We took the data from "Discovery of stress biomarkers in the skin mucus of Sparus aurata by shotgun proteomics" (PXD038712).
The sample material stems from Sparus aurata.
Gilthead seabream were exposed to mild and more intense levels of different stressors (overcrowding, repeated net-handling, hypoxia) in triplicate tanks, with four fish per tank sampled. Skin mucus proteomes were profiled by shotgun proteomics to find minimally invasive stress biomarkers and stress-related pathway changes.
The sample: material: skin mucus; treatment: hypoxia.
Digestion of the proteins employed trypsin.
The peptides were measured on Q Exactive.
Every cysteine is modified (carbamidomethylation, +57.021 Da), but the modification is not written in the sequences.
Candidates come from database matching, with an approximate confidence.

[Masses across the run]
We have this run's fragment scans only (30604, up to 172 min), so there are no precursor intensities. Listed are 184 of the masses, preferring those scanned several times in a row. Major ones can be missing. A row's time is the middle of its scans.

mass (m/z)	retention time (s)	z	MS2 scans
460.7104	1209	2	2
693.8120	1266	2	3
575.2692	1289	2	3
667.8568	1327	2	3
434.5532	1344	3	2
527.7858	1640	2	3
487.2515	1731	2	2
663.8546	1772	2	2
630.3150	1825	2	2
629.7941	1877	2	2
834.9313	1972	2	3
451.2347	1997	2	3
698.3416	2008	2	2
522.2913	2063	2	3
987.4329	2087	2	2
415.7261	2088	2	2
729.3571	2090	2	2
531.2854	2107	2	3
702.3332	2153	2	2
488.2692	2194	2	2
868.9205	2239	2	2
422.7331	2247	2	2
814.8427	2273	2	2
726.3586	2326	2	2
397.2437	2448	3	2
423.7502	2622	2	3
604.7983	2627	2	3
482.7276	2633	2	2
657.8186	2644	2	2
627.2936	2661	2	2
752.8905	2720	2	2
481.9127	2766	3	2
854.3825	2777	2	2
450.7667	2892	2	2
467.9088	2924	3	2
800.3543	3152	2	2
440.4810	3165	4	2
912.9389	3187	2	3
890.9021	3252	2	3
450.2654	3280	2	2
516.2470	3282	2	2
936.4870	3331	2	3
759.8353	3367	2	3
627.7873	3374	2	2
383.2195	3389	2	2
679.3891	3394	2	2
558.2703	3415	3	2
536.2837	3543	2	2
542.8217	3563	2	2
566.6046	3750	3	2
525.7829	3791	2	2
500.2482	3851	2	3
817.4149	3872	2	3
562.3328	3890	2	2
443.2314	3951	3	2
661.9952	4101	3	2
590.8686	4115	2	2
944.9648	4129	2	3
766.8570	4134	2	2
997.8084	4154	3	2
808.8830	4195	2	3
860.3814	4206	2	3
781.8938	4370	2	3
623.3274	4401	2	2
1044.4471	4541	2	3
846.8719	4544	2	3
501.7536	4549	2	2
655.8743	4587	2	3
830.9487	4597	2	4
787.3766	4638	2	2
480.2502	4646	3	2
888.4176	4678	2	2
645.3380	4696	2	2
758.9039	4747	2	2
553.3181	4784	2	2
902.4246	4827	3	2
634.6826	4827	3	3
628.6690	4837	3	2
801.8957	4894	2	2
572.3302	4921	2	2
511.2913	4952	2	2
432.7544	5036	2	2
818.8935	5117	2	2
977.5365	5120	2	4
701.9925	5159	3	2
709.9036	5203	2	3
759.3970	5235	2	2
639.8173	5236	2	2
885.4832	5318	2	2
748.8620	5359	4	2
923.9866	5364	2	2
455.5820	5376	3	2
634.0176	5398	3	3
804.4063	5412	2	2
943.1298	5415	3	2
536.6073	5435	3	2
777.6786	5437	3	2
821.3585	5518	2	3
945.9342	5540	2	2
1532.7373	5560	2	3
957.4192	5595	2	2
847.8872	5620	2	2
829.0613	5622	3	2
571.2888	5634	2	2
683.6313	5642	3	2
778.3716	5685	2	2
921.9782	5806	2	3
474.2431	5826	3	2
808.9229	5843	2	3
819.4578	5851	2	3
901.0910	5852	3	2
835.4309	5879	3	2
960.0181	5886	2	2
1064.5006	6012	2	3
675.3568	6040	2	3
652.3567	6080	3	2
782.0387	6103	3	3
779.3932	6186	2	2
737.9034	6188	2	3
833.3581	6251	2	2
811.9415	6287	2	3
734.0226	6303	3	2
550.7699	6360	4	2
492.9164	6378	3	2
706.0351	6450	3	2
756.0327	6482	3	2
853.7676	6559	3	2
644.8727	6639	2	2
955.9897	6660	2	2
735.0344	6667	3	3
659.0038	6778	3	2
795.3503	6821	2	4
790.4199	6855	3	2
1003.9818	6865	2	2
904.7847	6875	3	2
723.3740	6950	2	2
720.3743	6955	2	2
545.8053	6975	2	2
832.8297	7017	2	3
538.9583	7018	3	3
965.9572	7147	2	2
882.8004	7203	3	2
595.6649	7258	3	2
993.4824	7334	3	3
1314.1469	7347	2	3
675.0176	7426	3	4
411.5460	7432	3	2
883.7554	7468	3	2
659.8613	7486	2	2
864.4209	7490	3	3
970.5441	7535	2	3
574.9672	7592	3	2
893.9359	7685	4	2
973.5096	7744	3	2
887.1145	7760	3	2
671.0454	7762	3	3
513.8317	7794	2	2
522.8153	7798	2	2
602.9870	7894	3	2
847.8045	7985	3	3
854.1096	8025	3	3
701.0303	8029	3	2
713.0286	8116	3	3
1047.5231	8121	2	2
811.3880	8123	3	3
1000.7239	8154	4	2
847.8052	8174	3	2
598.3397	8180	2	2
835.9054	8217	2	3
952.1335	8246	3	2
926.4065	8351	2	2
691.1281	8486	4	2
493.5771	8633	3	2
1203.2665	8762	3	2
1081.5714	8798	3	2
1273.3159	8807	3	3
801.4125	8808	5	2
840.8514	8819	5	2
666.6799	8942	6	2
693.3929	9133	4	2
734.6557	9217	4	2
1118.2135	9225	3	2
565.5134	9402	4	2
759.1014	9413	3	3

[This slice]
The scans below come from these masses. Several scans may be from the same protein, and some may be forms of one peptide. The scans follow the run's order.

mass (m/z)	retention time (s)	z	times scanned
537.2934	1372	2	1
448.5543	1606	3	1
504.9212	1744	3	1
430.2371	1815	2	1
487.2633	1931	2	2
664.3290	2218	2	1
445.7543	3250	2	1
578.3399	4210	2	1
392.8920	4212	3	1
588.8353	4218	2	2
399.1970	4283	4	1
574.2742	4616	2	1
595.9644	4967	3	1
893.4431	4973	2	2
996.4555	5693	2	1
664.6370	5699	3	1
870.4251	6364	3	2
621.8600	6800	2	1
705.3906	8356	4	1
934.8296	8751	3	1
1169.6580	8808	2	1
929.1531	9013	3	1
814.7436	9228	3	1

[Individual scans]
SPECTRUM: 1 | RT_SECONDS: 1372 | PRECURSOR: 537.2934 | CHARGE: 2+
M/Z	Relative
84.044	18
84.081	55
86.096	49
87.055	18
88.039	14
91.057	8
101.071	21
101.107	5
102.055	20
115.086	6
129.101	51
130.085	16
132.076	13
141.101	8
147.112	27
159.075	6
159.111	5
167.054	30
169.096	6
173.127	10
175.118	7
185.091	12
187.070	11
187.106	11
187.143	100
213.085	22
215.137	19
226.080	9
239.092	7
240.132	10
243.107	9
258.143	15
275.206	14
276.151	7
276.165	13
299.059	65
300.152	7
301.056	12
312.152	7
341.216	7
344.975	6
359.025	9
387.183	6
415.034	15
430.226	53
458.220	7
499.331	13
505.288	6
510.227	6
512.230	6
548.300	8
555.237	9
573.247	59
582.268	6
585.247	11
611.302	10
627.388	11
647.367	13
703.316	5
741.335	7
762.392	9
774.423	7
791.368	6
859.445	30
Candidate sequences:
1) TIPDVSADKK: 99%
Source protein: Desmoplakin b (LOC115591463, A0A671W225)
Peak annotations: 84.081: imm K-17, 86.096: imm L/I, 88.039: imm D, 101.107: imm K, 129.101: y1-18, 130.085: y1-17, 147.112: y1, 187.143: a2, 215.137: b2, 240.132: int. VSA-18, 258.143: int. VSA, 275.206: y2, 312.152: int. PDV, 430.226: y8^2, 548.300: y5, 585.247: int. PDVSAD, 647.367: y6, 762.392: y7, 859.445: y8

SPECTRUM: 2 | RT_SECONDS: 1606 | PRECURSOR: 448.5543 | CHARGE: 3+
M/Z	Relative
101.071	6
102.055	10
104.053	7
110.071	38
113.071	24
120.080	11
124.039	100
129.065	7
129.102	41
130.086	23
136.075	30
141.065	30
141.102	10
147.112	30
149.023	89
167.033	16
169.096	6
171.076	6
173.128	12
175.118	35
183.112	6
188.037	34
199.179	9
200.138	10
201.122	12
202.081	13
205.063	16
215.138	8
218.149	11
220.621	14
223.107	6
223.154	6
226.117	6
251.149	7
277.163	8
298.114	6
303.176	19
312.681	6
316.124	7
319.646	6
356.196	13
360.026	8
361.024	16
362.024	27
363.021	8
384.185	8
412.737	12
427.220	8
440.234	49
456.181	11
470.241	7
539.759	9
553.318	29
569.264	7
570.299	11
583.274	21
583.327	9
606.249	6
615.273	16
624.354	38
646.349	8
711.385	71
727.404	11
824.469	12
Candidate sequences:
1) GM(ox)GGSNLSAIHQR: 99%
Source protein: Desmoplakin b (LOC115591463, A0A671W225)
Peak annotations: 101.071: imm Q, 104.053: imm M, 110.071: imm H, 141.065: b2-64, 175.118: y1, 202.081: int. GGS, 205.063: b2, 220.621: y3^2, 277.163: y4^2, 303.176: y2, 312.681: y5^2, 316.124: int. GGSN, 356.196: y6^2, 412.737: y7^2, 427.220: precursor-64^3, 440.234: y3, 456.181: b6-64, 553.318: y4, 569.264: b7-64, 570.299: y11^2, 624.354: y5, 711.385: y6, 824.469: y7

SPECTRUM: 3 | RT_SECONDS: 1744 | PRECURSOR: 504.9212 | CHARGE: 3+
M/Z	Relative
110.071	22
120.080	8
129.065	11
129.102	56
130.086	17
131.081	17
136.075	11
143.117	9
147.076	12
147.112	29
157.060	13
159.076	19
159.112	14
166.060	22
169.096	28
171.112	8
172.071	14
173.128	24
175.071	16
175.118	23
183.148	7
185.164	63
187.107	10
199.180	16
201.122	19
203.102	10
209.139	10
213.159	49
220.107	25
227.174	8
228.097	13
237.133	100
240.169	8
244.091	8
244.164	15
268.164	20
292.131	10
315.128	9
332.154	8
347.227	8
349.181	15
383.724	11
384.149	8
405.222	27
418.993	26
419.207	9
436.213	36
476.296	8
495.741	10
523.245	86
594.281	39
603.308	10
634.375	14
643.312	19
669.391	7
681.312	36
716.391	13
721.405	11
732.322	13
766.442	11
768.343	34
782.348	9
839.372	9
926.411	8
Candidate sequences:
1) VLLSSSSASSASSSSR: 99%
Source protein: Desmoplakin b (LOC115591463, A0A671W225)
Peak annotations: 175.118: y1, 185.164: a2, 213.159: b2, 332.154: y3-17, 349.181: y3, 436.213: y4, 523.245: y5, 594.281: y6, 681.312: y7, 768.343: y8, 926.411: y10

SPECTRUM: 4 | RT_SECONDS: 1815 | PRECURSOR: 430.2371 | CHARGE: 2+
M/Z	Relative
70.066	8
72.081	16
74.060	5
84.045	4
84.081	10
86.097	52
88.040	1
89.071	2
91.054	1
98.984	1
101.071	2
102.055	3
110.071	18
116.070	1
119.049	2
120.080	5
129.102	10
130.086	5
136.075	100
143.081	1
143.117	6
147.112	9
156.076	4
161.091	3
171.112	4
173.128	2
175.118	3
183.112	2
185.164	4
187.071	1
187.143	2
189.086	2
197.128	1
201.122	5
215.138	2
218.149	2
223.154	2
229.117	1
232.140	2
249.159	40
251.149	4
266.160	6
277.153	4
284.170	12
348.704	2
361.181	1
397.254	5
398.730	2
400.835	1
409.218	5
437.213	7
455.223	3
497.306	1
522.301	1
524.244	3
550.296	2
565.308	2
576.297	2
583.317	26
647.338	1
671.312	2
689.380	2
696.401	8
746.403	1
Candidate sequences:
1) YLGELHK: 95%
Source protein: Desmoplakin b (LOC115591463, A0A671W225)
Peak annotations: 84.045: imm E-18, 84.081: imm K-17, 86.097: imm L/I, 102.055: imm E, 110.071: imm H, 129.102: y1-18, 130.086: y1-17, 136.075: imm Y, 143.117: int. LG-28, 147.112: y1, 171.112: int. LG, 187.071: int. GE, 223.154: int. LH-28, 249.159: a2, 251.149: int. LH, 266.160: y2-18, 277.153: b2, 284.170: y2, 348.704: y6^2, 397.254: y3, 437.213: int. GELH, 565.308: y5-18, 576.297: b5, 583.317: y5, 696.401: y6

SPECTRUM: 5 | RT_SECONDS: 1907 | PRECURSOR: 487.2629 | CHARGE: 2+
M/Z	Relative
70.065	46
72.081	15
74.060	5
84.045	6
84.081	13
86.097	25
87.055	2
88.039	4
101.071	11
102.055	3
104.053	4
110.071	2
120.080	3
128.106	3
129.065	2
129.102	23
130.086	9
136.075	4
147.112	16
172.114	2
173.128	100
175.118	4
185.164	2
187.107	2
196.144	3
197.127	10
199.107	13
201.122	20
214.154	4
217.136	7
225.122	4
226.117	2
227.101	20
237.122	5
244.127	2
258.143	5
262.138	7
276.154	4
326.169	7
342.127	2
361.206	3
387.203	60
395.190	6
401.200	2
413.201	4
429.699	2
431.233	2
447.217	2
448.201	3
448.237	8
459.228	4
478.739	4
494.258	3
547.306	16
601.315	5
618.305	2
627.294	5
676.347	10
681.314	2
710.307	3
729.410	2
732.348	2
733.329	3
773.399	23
Candidate sequences:
1) TVPEVSVDK: 99%
Source protein: Desmoplakin b (LOC115591463, A0A671W225)
Peak annotations: 70.065: imm P, 72.081: imm V, 74.060: a1, 84.045: imm E-18, 84.081: imm K-17, 88.039: imm D, 102.055: imm E, 129.102: y1-18, 130.086: y1-17, 147.112: y1, 173.128: a2, 187.107: int. VS, 197.127: int. VP, 199.107: int. PE-28, 201.122: b2, 227.101: int. PE, 244.127: y2-18, 262.138: y2, 326.169: int. VPE, 361.206: y3, 387.203: y7^2, 401.200: int. VSVD, 413.201: int. PEVS, 448.237: y4, 547.306: y5, 627.294: int. PEVSVD, 676.347: y6, 773.399: y7

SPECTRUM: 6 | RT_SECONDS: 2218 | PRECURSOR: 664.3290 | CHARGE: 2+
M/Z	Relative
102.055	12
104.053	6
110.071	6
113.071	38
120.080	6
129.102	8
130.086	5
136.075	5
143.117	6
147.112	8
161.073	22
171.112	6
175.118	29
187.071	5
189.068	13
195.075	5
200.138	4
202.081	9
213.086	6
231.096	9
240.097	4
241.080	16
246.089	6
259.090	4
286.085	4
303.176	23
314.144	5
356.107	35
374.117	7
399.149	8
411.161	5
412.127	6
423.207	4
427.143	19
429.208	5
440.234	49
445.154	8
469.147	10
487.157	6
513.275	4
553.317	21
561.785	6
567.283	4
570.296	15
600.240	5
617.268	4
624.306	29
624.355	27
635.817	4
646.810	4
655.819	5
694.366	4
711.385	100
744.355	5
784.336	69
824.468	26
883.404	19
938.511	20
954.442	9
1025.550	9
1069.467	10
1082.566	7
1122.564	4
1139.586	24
Compared with scan 2, this peptide measures about 16.00 Da lighter. Recurring here: scan 2's y1, y2, y3, y4, y5, y6, y7 and y11^2. Shifted by that mass: that scan's b2 to 189.068.
Candidate sequences:
1) GMGGSNLSAIHQR: 99%
Source protein: Desmoplakin b (LOC115591463, A0A671W225)
Peak annotations: 104.053: imm M, 110.071: imm H, 161.073: a2, 175.118: y1, 189.068: b2, 202.081: int. SN, 246.089: b3, 303.176: y2, 423.207: y3-17, 440.234: y3, 487.157: b6-17, 513.275: y9^2, 553.317: y4, 561.785: y11-17^2, 570.296: y11^2, 600.240: b7-17, 617.268: b7, 624.355: y5, 635.817: y12^2, 655.819: precursor-17^2, 694.366: y6-17, 711.385: y6, 824.468: y7, 938.511: y8, 1025.550: y9, 1082.566: y10, 1122.564: y11-17, 1139.586: y11

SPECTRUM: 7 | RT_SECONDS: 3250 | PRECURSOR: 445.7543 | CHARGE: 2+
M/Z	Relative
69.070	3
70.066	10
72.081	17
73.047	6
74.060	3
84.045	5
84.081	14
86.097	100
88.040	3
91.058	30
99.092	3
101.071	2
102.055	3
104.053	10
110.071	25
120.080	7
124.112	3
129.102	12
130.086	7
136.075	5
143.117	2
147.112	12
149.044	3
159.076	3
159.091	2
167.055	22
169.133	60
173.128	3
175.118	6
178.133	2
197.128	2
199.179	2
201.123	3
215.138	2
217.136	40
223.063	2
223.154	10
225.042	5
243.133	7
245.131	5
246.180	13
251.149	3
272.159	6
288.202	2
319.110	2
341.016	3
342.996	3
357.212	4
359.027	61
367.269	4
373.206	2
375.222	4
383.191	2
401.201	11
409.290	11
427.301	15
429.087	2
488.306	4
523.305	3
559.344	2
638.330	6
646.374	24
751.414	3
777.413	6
Candidate sequences:
1) LMSALEVK: 99%
Source protein: Desmoplakin b (LOC115591463, A0A671W225)
Peak annotations: 72.081: imm V, 84.045: imm E-18, 84.081: imm K-17, 86.097: imm L/I, 102.055: imm E, 104.053: imm M, 129.102: y1-18, 130.086: y1-17, 147.112: y1, 217.136: a2, 245.131: b2, 246.180: y2, 272.159: int. SAL, 357.212: y3-18, 375.222: y3, 401.201: int. SALE, 488.306: y4, 559.344: y5, 646.374: y6, 777.413: y7

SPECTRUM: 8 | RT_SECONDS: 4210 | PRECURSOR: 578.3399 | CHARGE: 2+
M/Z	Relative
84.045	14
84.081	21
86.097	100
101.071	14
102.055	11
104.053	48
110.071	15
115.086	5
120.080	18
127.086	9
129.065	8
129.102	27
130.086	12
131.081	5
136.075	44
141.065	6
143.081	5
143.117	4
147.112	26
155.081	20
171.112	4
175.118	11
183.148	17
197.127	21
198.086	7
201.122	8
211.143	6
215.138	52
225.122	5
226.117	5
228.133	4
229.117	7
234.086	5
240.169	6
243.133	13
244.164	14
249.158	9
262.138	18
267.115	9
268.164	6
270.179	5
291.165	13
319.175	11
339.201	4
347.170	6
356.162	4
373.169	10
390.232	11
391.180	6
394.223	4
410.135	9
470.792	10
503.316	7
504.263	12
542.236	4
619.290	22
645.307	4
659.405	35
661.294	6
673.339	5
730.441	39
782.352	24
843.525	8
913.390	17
Candidate sequences:
1) GTGPIAGVIVGSK: 99%
Source protein: Desmoplakin b (LOC115591463, A0A671W225)
Peak annotations: 84.081: imm K-17, 86.097: imm L/I, 129.102: y1-18, 130.086: y1-17, 131.081: a2, 141.065: b2-18, 147.112: y1, 198.086: b3-18, 228.133: int. AGV, 268.164: int. GPI, 270.179: int. GVI, 291.165: y3, 339.201: int. GPIA, 390.232: y4, 470.792: y10^2, 503.316: y5, 659.405: y7, 730.441: y8, 843.525: y9
Likely also present: EIMYDLEDK, 2+, precursor 578.27. Ions: 243.133: b2, 262.138: y2, 391.180: y3, 504.263: y4, 619.290: y5, 782.352: y6, 913.390: y7

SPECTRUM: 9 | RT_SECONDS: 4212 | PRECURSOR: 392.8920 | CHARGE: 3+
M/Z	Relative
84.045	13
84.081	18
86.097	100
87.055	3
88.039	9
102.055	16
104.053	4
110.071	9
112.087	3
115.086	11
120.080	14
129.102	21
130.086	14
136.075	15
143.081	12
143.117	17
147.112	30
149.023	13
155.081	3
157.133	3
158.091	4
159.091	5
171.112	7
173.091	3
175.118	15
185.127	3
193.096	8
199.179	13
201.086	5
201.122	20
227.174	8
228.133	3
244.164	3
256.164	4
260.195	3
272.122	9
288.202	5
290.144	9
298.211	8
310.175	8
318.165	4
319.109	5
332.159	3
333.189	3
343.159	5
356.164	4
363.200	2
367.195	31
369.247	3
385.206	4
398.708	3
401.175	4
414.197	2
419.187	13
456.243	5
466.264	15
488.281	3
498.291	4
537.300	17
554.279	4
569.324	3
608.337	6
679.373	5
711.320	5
Candidate sequences:
1) LLAAEAAAVGYK: 99%
Source protein: Desmoplakin b (LOC115591463, A0A671W225)
Peak annotations: 84.045: imm E-18, 84.081: imm K-17, 86.097: imm L/I, 102.055: imm E, 115.086: int. AA-28, 129.102: y1-18, 130.086: y1-17, 136.075: imm Y, 143.081: int. AA, 143.117: int. AV-28, 147.112: y1, 157.133: int. LA-28, 171.112: int. AV, 173.091: int. AE-28, 185.127: int. LA, 199.179: a2, 201.086: int. AE, 227.174: b2, 228.133: int. AVG, 256.164: int. LAA, 272.122: int. AAE, 298.211: b3, 310.175: y2, 343.159: int. AAEA, 367.195: y3, 369.247: b4, 385.206: int. LAAE, 466.264: y4, 498.291: b5, 537.300: y5, 569.324: b6, 608.337: y6, 679.373: y7

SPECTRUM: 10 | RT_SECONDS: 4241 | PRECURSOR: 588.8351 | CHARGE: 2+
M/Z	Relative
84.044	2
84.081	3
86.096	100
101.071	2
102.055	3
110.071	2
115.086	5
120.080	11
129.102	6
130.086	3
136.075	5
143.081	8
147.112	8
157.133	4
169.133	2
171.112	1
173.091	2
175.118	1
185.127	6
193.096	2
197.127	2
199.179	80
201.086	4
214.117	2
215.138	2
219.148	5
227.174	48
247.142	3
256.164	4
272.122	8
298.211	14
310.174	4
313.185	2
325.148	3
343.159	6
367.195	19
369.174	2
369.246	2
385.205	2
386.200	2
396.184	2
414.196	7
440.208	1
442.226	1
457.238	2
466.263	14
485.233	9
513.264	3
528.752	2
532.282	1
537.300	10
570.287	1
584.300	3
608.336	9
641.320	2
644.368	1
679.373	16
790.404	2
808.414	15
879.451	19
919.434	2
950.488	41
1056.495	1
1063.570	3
The same neutral mass as scan 9, in a different charge state and at about the same time. The peaks in common include that scan's b4, y1, y2, y3, y4, y5, y6 and y7.
Candidate sequences:
1) LLAAEAAAVGYK: 99%
Source protein: Desmoplakin b (LOC115591463, A0A671W225)
Peak annotations: 84.044: imm E-18, 84.081: imm K-17, 86.096: imm L/I, 102.055: imm E, 115.086: int. AA-28, 129.102: y1-18, 130.086: y1-17, 136.075: imm Y, 143.081: int. AA, 147.112: y1, 157.133: int. LA-28, 171.112: int. AV, 173.091: int. AE-28, 185.127: int. LA, 199.179: a2, 201.086: int. AE, 214.117: int. AAA, 227.174: b2, 256.164: int. LAA, 272.122: int. AAE, 298.211: b3, 310.174: y2, 313.185: int. AAAV, 343.159: int. AAEA, 367.195: y3, 369.246: b4, 385.205: int. LAAE, 466.263: y4, 537.300: y5, 608.336: y6, 679.373: y7, 790.404: y8-18, 808.414: y8, 879.451: y9, 950.488: y10, 1063.570: y11

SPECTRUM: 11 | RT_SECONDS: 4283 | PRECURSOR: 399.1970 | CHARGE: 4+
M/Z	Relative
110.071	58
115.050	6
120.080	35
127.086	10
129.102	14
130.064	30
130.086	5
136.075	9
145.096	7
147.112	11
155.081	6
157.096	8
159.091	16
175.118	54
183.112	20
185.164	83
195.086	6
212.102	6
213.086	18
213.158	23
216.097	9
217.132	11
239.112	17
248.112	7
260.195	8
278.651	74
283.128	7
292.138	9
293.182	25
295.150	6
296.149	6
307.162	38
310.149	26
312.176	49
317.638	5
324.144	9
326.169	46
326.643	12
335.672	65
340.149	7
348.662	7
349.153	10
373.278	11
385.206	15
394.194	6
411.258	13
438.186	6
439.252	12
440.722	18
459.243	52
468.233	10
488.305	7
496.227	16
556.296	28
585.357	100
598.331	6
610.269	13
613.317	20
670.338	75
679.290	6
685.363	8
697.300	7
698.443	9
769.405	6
Candidate sequences:
1) ATHWNSQVGGPFHR: 99%
Source protein: Desmoplakin b (LOC115591463, A0A671W225)
Peak annotations: 110.071: imm H, 115.050: int. GG, 120.080: imm F, 129.102: int. VG-28, 145.096: a2, 155.081: b2-18, 157.096: int. VG, 159.091: imm W, 175.118: y1, 212.102: int. GGP, 216.097: int. SQ, 239.112: int. TH, 278.651: y4^2, 292.138: b3-18, 295.150: y2-17, 296.149: int. HW-28, 307.162: y5^2, 310.149: b3, 312.176: y2, 324.144: int. HW, 335.672: y6^2, 340.149: b6-18^2, 349.153: b6^2, 385.206: y7^2, 438.186: int. HWN, 440.722: y8-17^2, 459.243: y3, 468.233: a4, 496.227: b4, 556.296: y4, 610.269: b5, 613.317: y5, 670.338: y6, 679.290: b6-18, 697.300: b6, 769.405: y7

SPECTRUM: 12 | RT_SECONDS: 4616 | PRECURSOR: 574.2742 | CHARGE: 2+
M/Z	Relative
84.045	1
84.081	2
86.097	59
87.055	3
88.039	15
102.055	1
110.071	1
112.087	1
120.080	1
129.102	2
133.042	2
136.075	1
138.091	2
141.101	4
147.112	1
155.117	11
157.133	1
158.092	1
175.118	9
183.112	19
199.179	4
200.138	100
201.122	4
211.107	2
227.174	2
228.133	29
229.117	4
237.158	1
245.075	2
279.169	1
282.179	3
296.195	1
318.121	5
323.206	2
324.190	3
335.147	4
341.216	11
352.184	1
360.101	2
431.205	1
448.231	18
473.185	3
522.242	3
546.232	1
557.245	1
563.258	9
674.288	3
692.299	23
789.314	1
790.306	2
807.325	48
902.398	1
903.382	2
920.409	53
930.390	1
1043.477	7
Candidate sequences:
1) NLLDEDLCR: 99%
Source protein: Desmoplakin b (LOC115591463, A0A671W225)
Peak annotations: 84.045: imm E-18, 86.097: imm L/I, 87.055: a1, 88.039: imm D, 102.055: imm E, 112.087: imm R-17, 133.042: imm C(cam), 158.092: y1-17, 175.118: y1, 199.179: int. LL-28, 200.138: a2, 201.122: int. LD-28, 211.107: b2-17, 227.174: int. LL, 228.133: b2, 229.117: int. LD, 245.075: int. DE, 318.121: y2-17, 323.206: b3-18, 324.190: b3-17, 335.147: y2, 341.216: b3, 360.101: int. DED, 431.205: y3-17, 448.231: y3, 473.185: int. LDED, 546.232: y4-17, 563.258: y4, 674.288: y5-18, 692.299: y5, 789.314: y6-18, 790.306: y6-17, 807.325: y6, 902.398: y7-18, 903.382: y7-17, 920.409: y7

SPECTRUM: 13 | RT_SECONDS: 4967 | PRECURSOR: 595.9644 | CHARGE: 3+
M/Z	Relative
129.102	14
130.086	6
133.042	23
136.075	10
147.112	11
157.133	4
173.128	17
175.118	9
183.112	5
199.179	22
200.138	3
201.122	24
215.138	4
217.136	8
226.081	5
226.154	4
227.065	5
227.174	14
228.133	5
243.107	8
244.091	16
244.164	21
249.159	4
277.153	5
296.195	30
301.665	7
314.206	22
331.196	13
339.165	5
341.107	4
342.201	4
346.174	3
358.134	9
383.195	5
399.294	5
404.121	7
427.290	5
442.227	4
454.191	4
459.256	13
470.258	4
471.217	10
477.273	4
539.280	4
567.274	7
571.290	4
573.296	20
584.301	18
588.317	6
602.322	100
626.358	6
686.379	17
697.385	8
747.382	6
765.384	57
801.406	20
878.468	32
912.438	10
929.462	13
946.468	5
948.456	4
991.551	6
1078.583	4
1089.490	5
Candidate sequences:
1) LLDQNLCQDLNQSPK: 99%
Source protein: Desmoplakin b (LOC115591463, A0A671W225)
Peak annotations: 129.102: y1-18, 130.086: y1-17, 133.042: imm C(cam), 147.112: y1, 199.179: a2, 226.154: y2-18, 227.174: b2, 244.164: y2, 314.206: a3, 331.196: y3, 342.201: b3, 358.134: int. DQN, 404.121: int. CQD, 442.227: y4-17, 459.256: y4, 470.258: b4, 471.217: int. LDQN, 567.274: b5-17, 573.296: y5, 584.301: b5, 686.379: y6, 697.385: b6, 801.406: y7, 912.438: y8-17, 929.462: y8, 1089.490: y9
Likely also present: LSLLYPATTGR, 2+, precursor 596.34. Ions: 175.118: y1, 201.122: b2, 427.290: b4, 602.322: y6, 765.384: y7, 878.468: y8, 991.551: y9, 1078.583: y10

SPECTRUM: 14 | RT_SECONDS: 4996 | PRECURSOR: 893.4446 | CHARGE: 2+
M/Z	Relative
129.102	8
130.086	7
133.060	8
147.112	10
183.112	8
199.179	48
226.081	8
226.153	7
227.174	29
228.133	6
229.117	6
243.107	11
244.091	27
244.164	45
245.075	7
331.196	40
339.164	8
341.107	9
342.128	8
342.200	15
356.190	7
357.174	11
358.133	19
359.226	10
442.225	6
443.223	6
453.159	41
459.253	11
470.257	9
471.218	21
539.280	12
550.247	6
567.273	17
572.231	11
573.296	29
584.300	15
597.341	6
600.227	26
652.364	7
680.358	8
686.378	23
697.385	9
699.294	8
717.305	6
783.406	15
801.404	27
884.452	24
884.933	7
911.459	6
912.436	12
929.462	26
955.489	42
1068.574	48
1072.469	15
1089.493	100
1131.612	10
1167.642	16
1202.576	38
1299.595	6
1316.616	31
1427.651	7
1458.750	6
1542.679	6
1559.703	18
Same neutral mass as scan 13, in a different charge state and at about the same time. Recurring here: that scan's y2, y3, y4, y5, y6, y7, y8 and y9.
Candidate sequences:
1) LLDQNLCQDLNQSPK: 99%
Source protein: Desmoplakin b (LOC115591463, A0A671W225)
Peak annotations: 129.102: y1-18, 130.086: y1-17, 147.112: y1, 199.179: a2, 226.153: y2-18, 227.174: b2, 228.133: int. NL, 229.117: int. LD, 243.107: int. QN, 244.091: int. DQ, 244.164: y2, 331.196: y3, 342.200: b3, 356.190: int. QNL, 357.174: int. LDQ, 358.133: int. DQN, 442.225: y4-17, 443.223: int. LNQS, 459.253: y4, 470.257: b4, 471.218: int. LDQN, 567.273: b5-17, 573.296: y5, 584.300: b5, 680.358: b6-17, 686.378: y6, 697.385: b6, 801.404: y7, 884.933: precursor-17^2, 911.459: y8-18, 912.436: y8-17, 929.462: y8, 1072.469: y9-17, 1089.493: y9, 1202.576: y10, 1299.595: y11-17, 1316.616: y11, 1427.651: y12-17, 1542.679: y13-17, 1559.703: y13

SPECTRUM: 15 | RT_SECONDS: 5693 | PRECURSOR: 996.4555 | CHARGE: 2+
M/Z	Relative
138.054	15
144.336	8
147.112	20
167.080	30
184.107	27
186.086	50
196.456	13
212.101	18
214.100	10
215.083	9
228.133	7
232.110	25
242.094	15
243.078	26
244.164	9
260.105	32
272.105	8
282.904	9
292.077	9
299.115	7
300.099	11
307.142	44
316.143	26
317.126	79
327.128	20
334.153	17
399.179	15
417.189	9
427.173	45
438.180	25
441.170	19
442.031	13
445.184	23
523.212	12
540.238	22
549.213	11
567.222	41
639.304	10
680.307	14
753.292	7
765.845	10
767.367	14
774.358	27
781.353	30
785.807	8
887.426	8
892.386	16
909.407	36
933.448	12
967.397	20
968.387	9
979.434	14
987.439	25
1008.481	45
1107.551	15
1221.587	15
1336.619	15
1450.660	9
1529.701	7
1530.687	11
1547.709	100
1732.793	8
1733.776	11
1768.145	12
Candidate sequences:
1) QMGQPNDNVVQTLEMCK: 99%
Source protein: Desmoplakin b (LOC115591463, A0A671W225)
Peak annotations: 147.112: y1, 184.107: int. PN-28, 186.086: int. GQ, 212.101: int. PN, 228.133: int. VQ, 232.110: a2, 242.094: b2-18, 243.078: b2-17, 260.105: b2, 292.077: int. MC, 299.115: b3-18, 300.099: b3-17, 307.142: y2, 317.126: b3, 327.128: int. PND, 417.189: a4, 427.173: b4-18, 438.180: y3, 441.170: int. PNDN, 445.184: b4, 540.238: int. PNDNV, 549.213: y4-18, 567.222: y4, 639.304: int. PNDNVV, 680.307: y5, 753.292: b7-18, 765.845: y13-17^2, 774.358: y13^2, 781.353: y6, 892.386: y7-17, 909.407: y7, 967.397: b9-17, 987.439: precursor-18^2, 1008.481: y8, 1107.551: y9, 1221.587: y10, 1336.619: y11, 1450.660: y12, 1529.701: y13-18, 1530.687: y13-17, 1547.709: y13, 1732.793: y15

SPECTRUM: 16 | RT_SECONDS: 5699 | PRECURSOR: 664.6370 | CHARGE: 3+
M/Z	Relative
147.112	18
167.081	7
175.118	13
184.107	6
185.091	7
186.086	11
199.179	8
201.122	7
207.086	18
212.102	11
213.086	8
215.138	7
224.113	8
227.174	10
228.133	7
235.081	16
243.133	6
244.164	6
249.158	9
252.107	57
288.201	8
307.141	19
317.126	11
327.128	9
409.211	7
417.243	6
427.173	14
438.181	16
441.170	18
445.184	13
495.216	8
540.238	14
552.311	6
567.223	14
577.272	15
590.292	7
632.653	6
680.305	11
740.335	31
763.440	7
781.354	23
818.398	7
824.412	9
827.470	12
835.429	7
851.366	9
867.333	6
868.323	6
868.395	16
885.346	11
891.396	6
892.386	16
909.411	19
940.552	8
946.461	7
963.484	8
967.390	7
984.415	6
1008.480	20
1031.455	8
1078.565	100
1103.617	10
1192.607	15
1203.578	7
The same neutral mass as scan 15, at another charge and at about the same time. The peaks in common include scan 15's y1, y2, y3, y4, y5, y6, y7 and y8.
Candidate sequences:
1) QMGQPNDNVVQTLEMCK: 99%
Source protein: Desmoplakin b (LOC115591463, A0A671W225)
Peak annotations: 147.112: y1, 307.141: y2, 317.126: b3, 327.128: int. PND, 427.173: b4-18, 438.181: y3, 441.170: int. PNDN, 445.184: b4, 540.238: int. PNDNV, 567.223: y4, 680.305: y5, 781.354: y6, 867.333: b8-18, 868.323: b8-17, 885.346: b8, 891.396: y7-18, 892.386: y7-17, 909.411: y7, 967.390: b9-17, 984.415: b9, 1008.480: y8, 1203.578: y10-18

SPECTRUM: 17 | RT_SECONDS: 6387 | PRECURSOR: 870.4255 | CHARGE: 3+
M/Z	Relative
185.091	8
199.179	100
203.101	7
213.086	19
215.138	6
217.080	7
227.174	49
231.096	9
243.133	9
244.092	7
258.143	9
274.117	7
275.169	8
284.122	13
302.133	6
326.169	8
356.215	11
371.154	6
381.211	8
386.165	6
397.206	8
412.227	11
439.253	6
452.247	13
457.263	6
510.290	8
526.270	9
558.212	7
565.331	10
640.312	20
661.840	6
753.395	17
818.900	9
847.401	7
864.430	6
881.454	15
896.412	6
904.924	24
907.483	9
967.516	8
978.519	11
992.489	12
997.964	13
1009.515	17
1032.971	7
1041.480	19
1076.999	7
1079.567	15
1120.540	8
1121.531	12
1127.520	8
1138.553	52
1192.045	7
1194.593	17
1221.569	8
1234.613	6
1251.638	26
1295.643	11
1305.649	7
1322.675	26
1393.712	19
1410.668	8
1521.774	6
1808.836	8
Candidate sequences:
1) LIETASWGDDQAAIEQQLNNHQK: 99%
Source protein: Desmoplakin b (LOC115591463, A0A671W225)
Peak annotations: 199.179: a2, 203.101: int. ET-28, 213.086: int. ET-18, 215.138: int. IE-28, 227.174: b2, 231.096: int. ET, 243.133: int. IE, 244.092: int. DQ, 258.143: y2-17, 274.117: int. SW, 275.169: y2, 284.122: int. ETA-18, 302.133: int. ETA, 356.215: b3, 386.165: int. EQQ, 412.227: y3, 439.253: b4-18, 457.263: b4, 510.290: b5-18, 526.270: y4, 640.312: y5, 661.840: y11^2, 753.395: y6, 818.900: y14^2, 881.454: y7, 896.412: y16-17^2, 904.924: y16^2, 992.489: y8-17, 997.964: y17^2, 1009.515: y8, 1032.971: y18-17^2, 1041.480: y18^2, 1076.999: y19^2, 1120.540: y9-18, 1121.531: y9-17, 1127.520: y20^2, 1138.553: y9, 1192.045: y21^2, 1234.613: y10-17, 1251.638: y10, 1305.649: y11-17, 1322.675: y11, 1393.712: y12, 1521.774: y13, 1808.836: y16

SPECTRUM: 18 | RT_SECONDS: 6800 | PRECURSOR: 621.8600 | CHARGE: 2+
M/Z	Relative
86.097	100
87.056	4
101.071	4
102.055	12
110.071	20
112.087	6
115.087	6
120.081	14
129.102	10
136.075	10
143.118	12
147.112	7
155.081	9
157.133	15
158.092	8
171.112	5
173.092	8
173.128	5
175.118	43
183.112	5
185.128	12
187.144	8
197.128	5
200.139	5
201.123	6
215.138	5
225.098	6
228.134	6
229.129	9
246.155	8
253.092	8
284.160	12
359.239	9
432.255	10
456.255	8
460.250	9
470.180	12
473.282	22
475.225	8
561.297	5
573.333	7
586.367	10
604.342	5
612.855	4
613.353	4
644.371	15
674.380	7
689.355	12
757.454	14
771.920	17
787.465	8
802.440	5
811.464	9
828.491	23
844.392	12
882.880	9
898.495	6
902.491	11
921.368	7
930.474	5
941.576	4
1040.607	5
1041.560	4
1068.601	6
Candidate sequences:
1) ALRDLLESVAR: 99%
Source protein: Desmoplakin b (LOC115591463, A0A671W225)
Peak annotations: 86.097: imm L/I, 102.055: imm E, 112.087: imm R-17, 143.118: int. VA-28, 157.133: a2, 158.092: y1-17, 171.112: int. VA, 175.118: y1, 185.128: b2, 229.129: y2-17, 246.155: y2, 432.255: y4, 456.255: b4, 561.297: y5, 612.855: precursor-18^2, 613.353: precursor-17^2, 674.380: y6, 787.465: y7, 811.464: b7, 898.495: b8, 902.491: y8, 1040.607: a10, 1041.560: y9-17, 1068.601: b10

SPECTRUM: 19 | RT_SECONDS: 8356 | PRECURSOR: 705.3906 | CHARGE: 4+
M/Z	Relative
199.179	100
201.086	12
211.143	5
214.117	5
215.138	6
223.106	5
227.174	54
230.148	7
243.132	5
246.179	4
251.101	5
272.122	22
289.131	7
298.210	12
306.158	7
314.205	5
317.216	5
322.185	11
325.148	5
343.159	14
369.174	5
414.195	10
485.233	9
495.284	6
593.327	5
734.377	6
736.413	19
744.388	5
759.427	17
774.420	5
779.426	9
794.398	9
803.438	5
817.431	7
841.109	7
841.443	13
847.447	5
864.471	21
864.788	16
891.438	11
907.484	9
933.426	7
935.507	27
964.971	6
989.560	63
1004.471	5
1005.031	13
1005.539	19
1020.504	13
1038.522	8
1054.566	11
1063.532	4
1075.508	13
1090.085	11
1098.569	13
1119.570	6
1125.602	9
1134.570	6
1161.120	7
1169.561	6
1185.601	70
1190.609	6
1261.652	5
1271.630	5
Candidate sequences:
1) LLAAEAAAVGYRDPTTTKPLSVFEAVK: 99%
Source protein: Desmoplakin b (LOC115591463, A0A671W225)
Peak annotations: 199.179: a2, 201.086: int. AE, 211.143: int. PL, 214.117: int. AAA, 227.174: b2, 230.148: int. TK, 246.179: y2, 272.122: int. AAE, 298.210: b3, 317.216: y3, 343.159: int. AAEA, 495.284: y9^2, 593.327: y5, 759.427: y14^2, 774.420: y22^3, 779.426: y7, 817.431: y23^3, 841.109: y24^3, 841.443: y24^3 M+1, 864.788: y25^3, 989.560: y9, 1005.031: y18^2, 1005.539: y18^2 M+1, 1054.566: y19^2, 1090.085: y20^2, 1125.602: y21^2, 1161.120: y22^2

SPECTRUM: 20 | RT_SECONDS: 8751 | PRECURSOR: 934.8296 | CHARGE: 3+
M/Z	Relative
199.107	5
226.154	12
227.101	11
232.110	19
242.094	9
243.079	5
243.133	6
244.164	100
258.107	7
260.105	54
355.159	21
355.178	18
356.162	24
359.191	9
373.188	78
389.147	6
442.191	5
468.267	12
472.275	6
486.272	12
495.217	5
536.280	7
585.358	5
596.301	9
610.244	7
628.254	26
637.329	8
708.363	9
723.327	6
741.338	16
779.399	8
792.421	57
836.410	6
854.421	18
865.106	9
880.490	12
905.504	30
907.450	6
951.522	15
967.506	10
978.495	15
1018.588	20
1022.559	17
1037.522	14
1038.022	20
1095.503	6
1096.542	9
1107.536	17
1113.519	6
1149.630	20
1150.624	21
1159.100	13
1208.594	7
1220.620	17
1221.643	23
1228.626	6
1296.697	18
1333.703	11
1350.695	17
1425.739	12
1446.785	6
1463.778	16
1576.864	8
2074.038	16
Candidate sequences:
1) QMLLPEQSADLLLEAQAATGHIIDPK: 99%
Source protein: Desmoplakin b (LOC115591463, A0A671W225)
Peak annotations: 199.107: int. PE-28, 226.154: y2-18, 227.101: int. PE, 232.110: a2, 242.094: b2-18, 243.079: b2-17, 243.133: int. LE, 244.164: y2, 258.107: int. EQ, 260.105: b2, 355.159: int. PEQ, 355.178: b3-18, 356.162: b3-17, 359.191: y3, 373.188: b3, 442.191: int. PEQS, 468.267: b4-18, 472.275: y4, 486.272: b4, 585.358: y5, 628.254: int. PEQSAD, 880.490: y8, 951.522: y9, 1022.559: y10, 1095.503: b10-18, 1113.519: b10, 1150.624: y11, 1159.100: y22^2, 1208.594: b11-18, 1221.643: y12, 1350.695: y13, 1463.778: y14, 1576.864: y15

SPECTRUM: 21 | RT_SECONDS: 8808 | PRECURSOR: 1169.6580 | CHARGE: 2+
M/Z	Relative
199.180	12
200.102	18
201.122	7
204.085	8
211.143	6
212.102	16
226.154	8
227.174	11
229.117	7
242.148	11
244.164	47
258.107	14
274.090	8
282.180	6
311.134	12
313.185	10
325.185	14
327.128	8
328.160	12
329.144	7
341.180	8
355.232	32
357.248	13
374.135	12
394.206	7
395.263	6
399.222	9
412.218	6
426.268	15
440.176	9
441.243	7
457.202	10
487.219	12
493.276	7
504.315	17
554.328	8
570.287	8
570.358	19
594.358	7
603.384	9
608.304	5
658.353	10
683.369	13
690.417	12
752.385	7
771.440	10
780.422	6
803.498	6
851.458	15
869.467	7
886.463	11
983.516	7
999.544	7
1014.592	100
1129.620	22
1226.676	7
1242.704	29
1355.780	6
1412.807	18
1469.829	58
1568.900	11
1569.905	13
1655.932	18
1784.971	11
Candidate sequences:
1) LLQAQESVGGILDPNLSVFLPK: 99%
Source protein: Desmoplakin b (LOC115591463, A0A671W225)
Peak annotations: 199.180: a2, 200.102: int. QA, 201.122: int. LS, 211.143: int. LP, 212.102: int. PN, 226.154: y2-18, 227.174: b2, 229.117: int. LD, 242.148: int. LQ, 244.164: y2, 258.107: int. QE, 311.134: int. AQE-18, 313.185: int. LQA, 325.185: int. PNL, 327.128: int. DPN, 328.160: int. QAQ, 329.144: int. AQE, 355.232: b3, 357.248: y3, 399.222: int. GILD, 412.218: int. PNLS, 426.268: b4, 441.243: int. LQAQ, 457.202: int. QAQE, 504.315: y4, 554.328: b5, 603.384: y5, 658.353: int. PNLSVF, 683.369: b6, 690.417: y6, 752.385: b7-18, 803.498: y7, 851.458: b8-18, 869.467: b8, 983.516: b10, 1014.592: y9, 1129.620: y10, 1242.704: y11, 1355.780: y12, 1412.807: y13, 1469.829: y14, 1568.900: y15, 1569.905: y15 M+1, 1655.932: y16, 1784.971: y17

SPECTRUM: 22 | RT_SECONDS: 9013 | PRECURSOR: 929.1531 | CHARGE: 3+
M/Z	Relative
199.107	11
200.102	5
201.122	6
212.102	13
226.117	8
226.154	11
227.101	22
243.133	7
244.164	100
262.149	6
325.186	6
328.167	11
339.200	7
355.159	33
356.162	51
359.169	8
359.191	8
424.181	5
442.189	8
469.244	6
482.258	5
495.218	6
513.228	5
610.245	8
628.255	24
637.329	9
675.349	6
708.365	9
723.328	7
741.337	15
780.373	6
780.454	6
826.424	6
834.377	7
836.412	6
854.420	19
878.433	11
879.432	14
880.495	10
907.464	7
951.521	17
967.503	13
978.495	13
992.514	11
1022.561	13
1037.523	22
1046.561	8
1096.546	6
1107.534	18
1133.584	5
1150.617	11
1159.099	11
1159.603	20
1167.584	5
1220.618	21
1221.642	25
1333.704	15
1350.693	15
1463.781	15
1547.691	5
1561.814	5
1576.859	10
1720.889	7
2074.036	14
Against scan 20, the neutral mass is about 17.03 Da lighter. Recurring here: scan 20's y9, y10, y11, y12, y13, y14, y15 and y22^2. Moved by the same mass: that scan's b3 to 356.162, b4 to 469.244.
Candidate sequences:
1) (pyro)-QMLLPEQSADLLLEAQAATGHIIDPK: 90%
Source protein: Desmoplakin b (LOC115591463, A0A671W225)
Peak annotations: 226.154: y2-18, 244.164: y2, 328.167: a3, 355.159: int. PEQ, 356.162: b3, 359.191: y3, 442.189: int. PEQS, 469.244: b4, 513.228: int. PEQSA, 628.255: int. PEQSAD, 951.521: y9, 1022.561: y10, 1133.584: y11-17, 1150.617: y11, 1159.099: y22^2, 1159.603: y22^2 M+1, 1221.642: y12, 1350.693: y13, 1463.781: y14, 1576.859: y15

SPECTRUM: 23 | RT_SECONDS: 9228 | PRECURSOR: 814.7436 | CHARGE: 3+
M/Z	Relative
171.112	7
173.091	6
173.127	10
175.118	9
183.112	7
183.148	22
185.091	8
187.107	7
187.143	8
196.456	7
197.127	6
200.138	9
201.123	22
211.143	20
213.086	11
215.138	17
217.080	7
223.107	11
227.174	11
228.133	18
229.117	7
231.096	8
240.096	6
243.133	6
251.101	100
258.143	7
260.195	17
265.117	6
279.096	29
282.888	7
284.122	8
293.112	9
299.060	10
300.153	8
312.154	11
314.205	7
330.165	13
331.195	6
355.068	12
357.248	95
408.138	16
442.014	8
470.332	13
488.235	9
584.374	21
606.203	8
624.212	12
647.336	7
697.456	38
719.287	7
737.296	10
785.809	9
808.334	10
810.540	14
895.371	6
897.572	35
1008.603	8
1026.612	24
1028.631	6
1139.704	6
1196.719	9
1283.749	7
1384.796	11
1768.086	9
Candidate sequences:
1) DYETDLASYTSGLESLLNIPIK: 90%
Source protein: Desmoplakin b (LOC115591463, A0A671W225)
Peak annotations: 171.112: int. GL, 173.127: int. SL-28, 183.112: int. SL-18, 183.148: int. IP-28, 200.138: int. LN-28, 201.123: int. SL, 211.143: int. IP, 213.086: int. ET-18, 215.138: int. LE-28, 217.080: int. TD, 227.174: int. LL, 228.133: int. LN, 229.117: int. DL, 231.096: int. ET, 243.133: int. LE, 251.101: a2, 258.143: int. SGL, 260.195: y2, 265.117: int. YT, 279.096: b2, 293.112: int. YE, 300.153: int. DLA, 312.154: int. TDL-18, 314.205: int. SLL, 330.165: int. TDL, 357.248: y3, 408.138: b3, 470.332: y4, 584.374: y5, 606.203: b5-18, 624.212: b5, 697.456: y6, 719.287: b6-18, 737.296: b6, 808.334: b7, 810.540: y7, 895.371: b8, 897.572: y8, 1008.603: y9-18, 1026.612: y9, 1139.704: y10, 1196.719: y11, 1283.749: y12, 1384.796: y13

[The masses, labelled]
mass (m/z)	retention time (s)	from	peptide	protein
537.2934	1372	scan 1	TIPDVSADKK	Desmoplakin b (A0A671W225)
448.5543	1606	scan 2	GM(ox)GGSNLSAIHQR	Desmoplakin b (A0A671W225)
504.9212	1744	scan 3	VLLSSSSASSASSSSR	Desmoplakin b (A0A671W225)
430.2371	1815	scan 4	YLGELHK	Desmoplakin b (A0A671W225)
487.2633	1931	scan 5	TVPEVSVDK	Desmoplakin b (A0A671W225)
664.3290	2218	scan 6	GMGGSNLSAIHQR	Desmoplakin b (A0A671W225)
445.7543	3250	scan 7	LMSALEVK	Desmoplakin b (A0A671W225)
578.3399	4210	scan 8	GTGPIAGVIVGSK	Desmoplakin b (A0A671W225)
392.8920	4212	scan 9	LLAAEAAAVGYK	Desmoplakin b (A0A671W225)
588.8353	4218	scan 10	LLAAEAAAVGYK	Desmoplakin b (A0A671W225)
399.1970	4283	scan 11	ATHWNSQVGGPFHR	Desmoplakin b (A0A671W225)
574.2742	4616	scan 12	NLLDEDLCR	Desmoplakin b (A0A671W225)
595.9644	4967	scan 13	LLDQNLCQDLNQSPK	Desmoplakin b (A0A671W225)
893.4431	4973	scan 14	LLDQNLCQDLNQSPK	Desmoplakin b (A0A671W225)
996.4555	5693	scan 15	QMGQPNDNVVQTLEMCK	Desmoplakin b (A0A671W225)
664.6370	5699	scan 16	QMGQPNDNVVQTLEMCK	Desmoplakin b (A0A671W225)
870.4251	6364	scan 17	LIETASWGDDQAAIEQQLNNHQK	Desmoplakin b (A0A671W225)
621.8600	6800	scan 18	ALRDLLESVAR	Desmoplakin b (A0A671W225)
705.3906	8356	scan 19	LLAAEAAAVGYRDPTTTKPLSVFEAVK	Desmoplakin b (A0A671W225)
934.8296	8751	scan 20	QMLLPEQSADLLLEAQAATGHIIDPK	Desmoplakin b (A0A671W225)
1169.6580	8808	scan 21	LLQAQESVGGILDPNLSVFLPK	Desmoplakin b (A0A671W225)
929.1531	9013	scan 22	(pyro)-QMLLPEQSADLLLEAQAATGHIIDPK	Desmoplakin b (A0A671W225)
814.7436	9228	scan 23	DYETDLASYTSGLESLLNIPIK	Desmoplakin b (A0A671W225)

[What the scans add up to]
- Scans 1, 2, 3, 4, 5, 6, 7, 8, 9, 10, 11, 12, 13, 14, 15, 16, 17, 18, 19, 20, 21, 22 and 23: 18 peptides of Desmoplakin b (LOC115591463, A0A671W225). These scans cover residues 99-111, 160-176, 223-245, 341-348, 743-758, 864-874, 930-943, 1055-1076, 1111-1117, 1480-1489, 1733-1741, 1747-1759, 1819-1830, 1886-1900, 2100-2121, 2305-2331, 2371-2379 and 2499-2524 of its 4676 residues.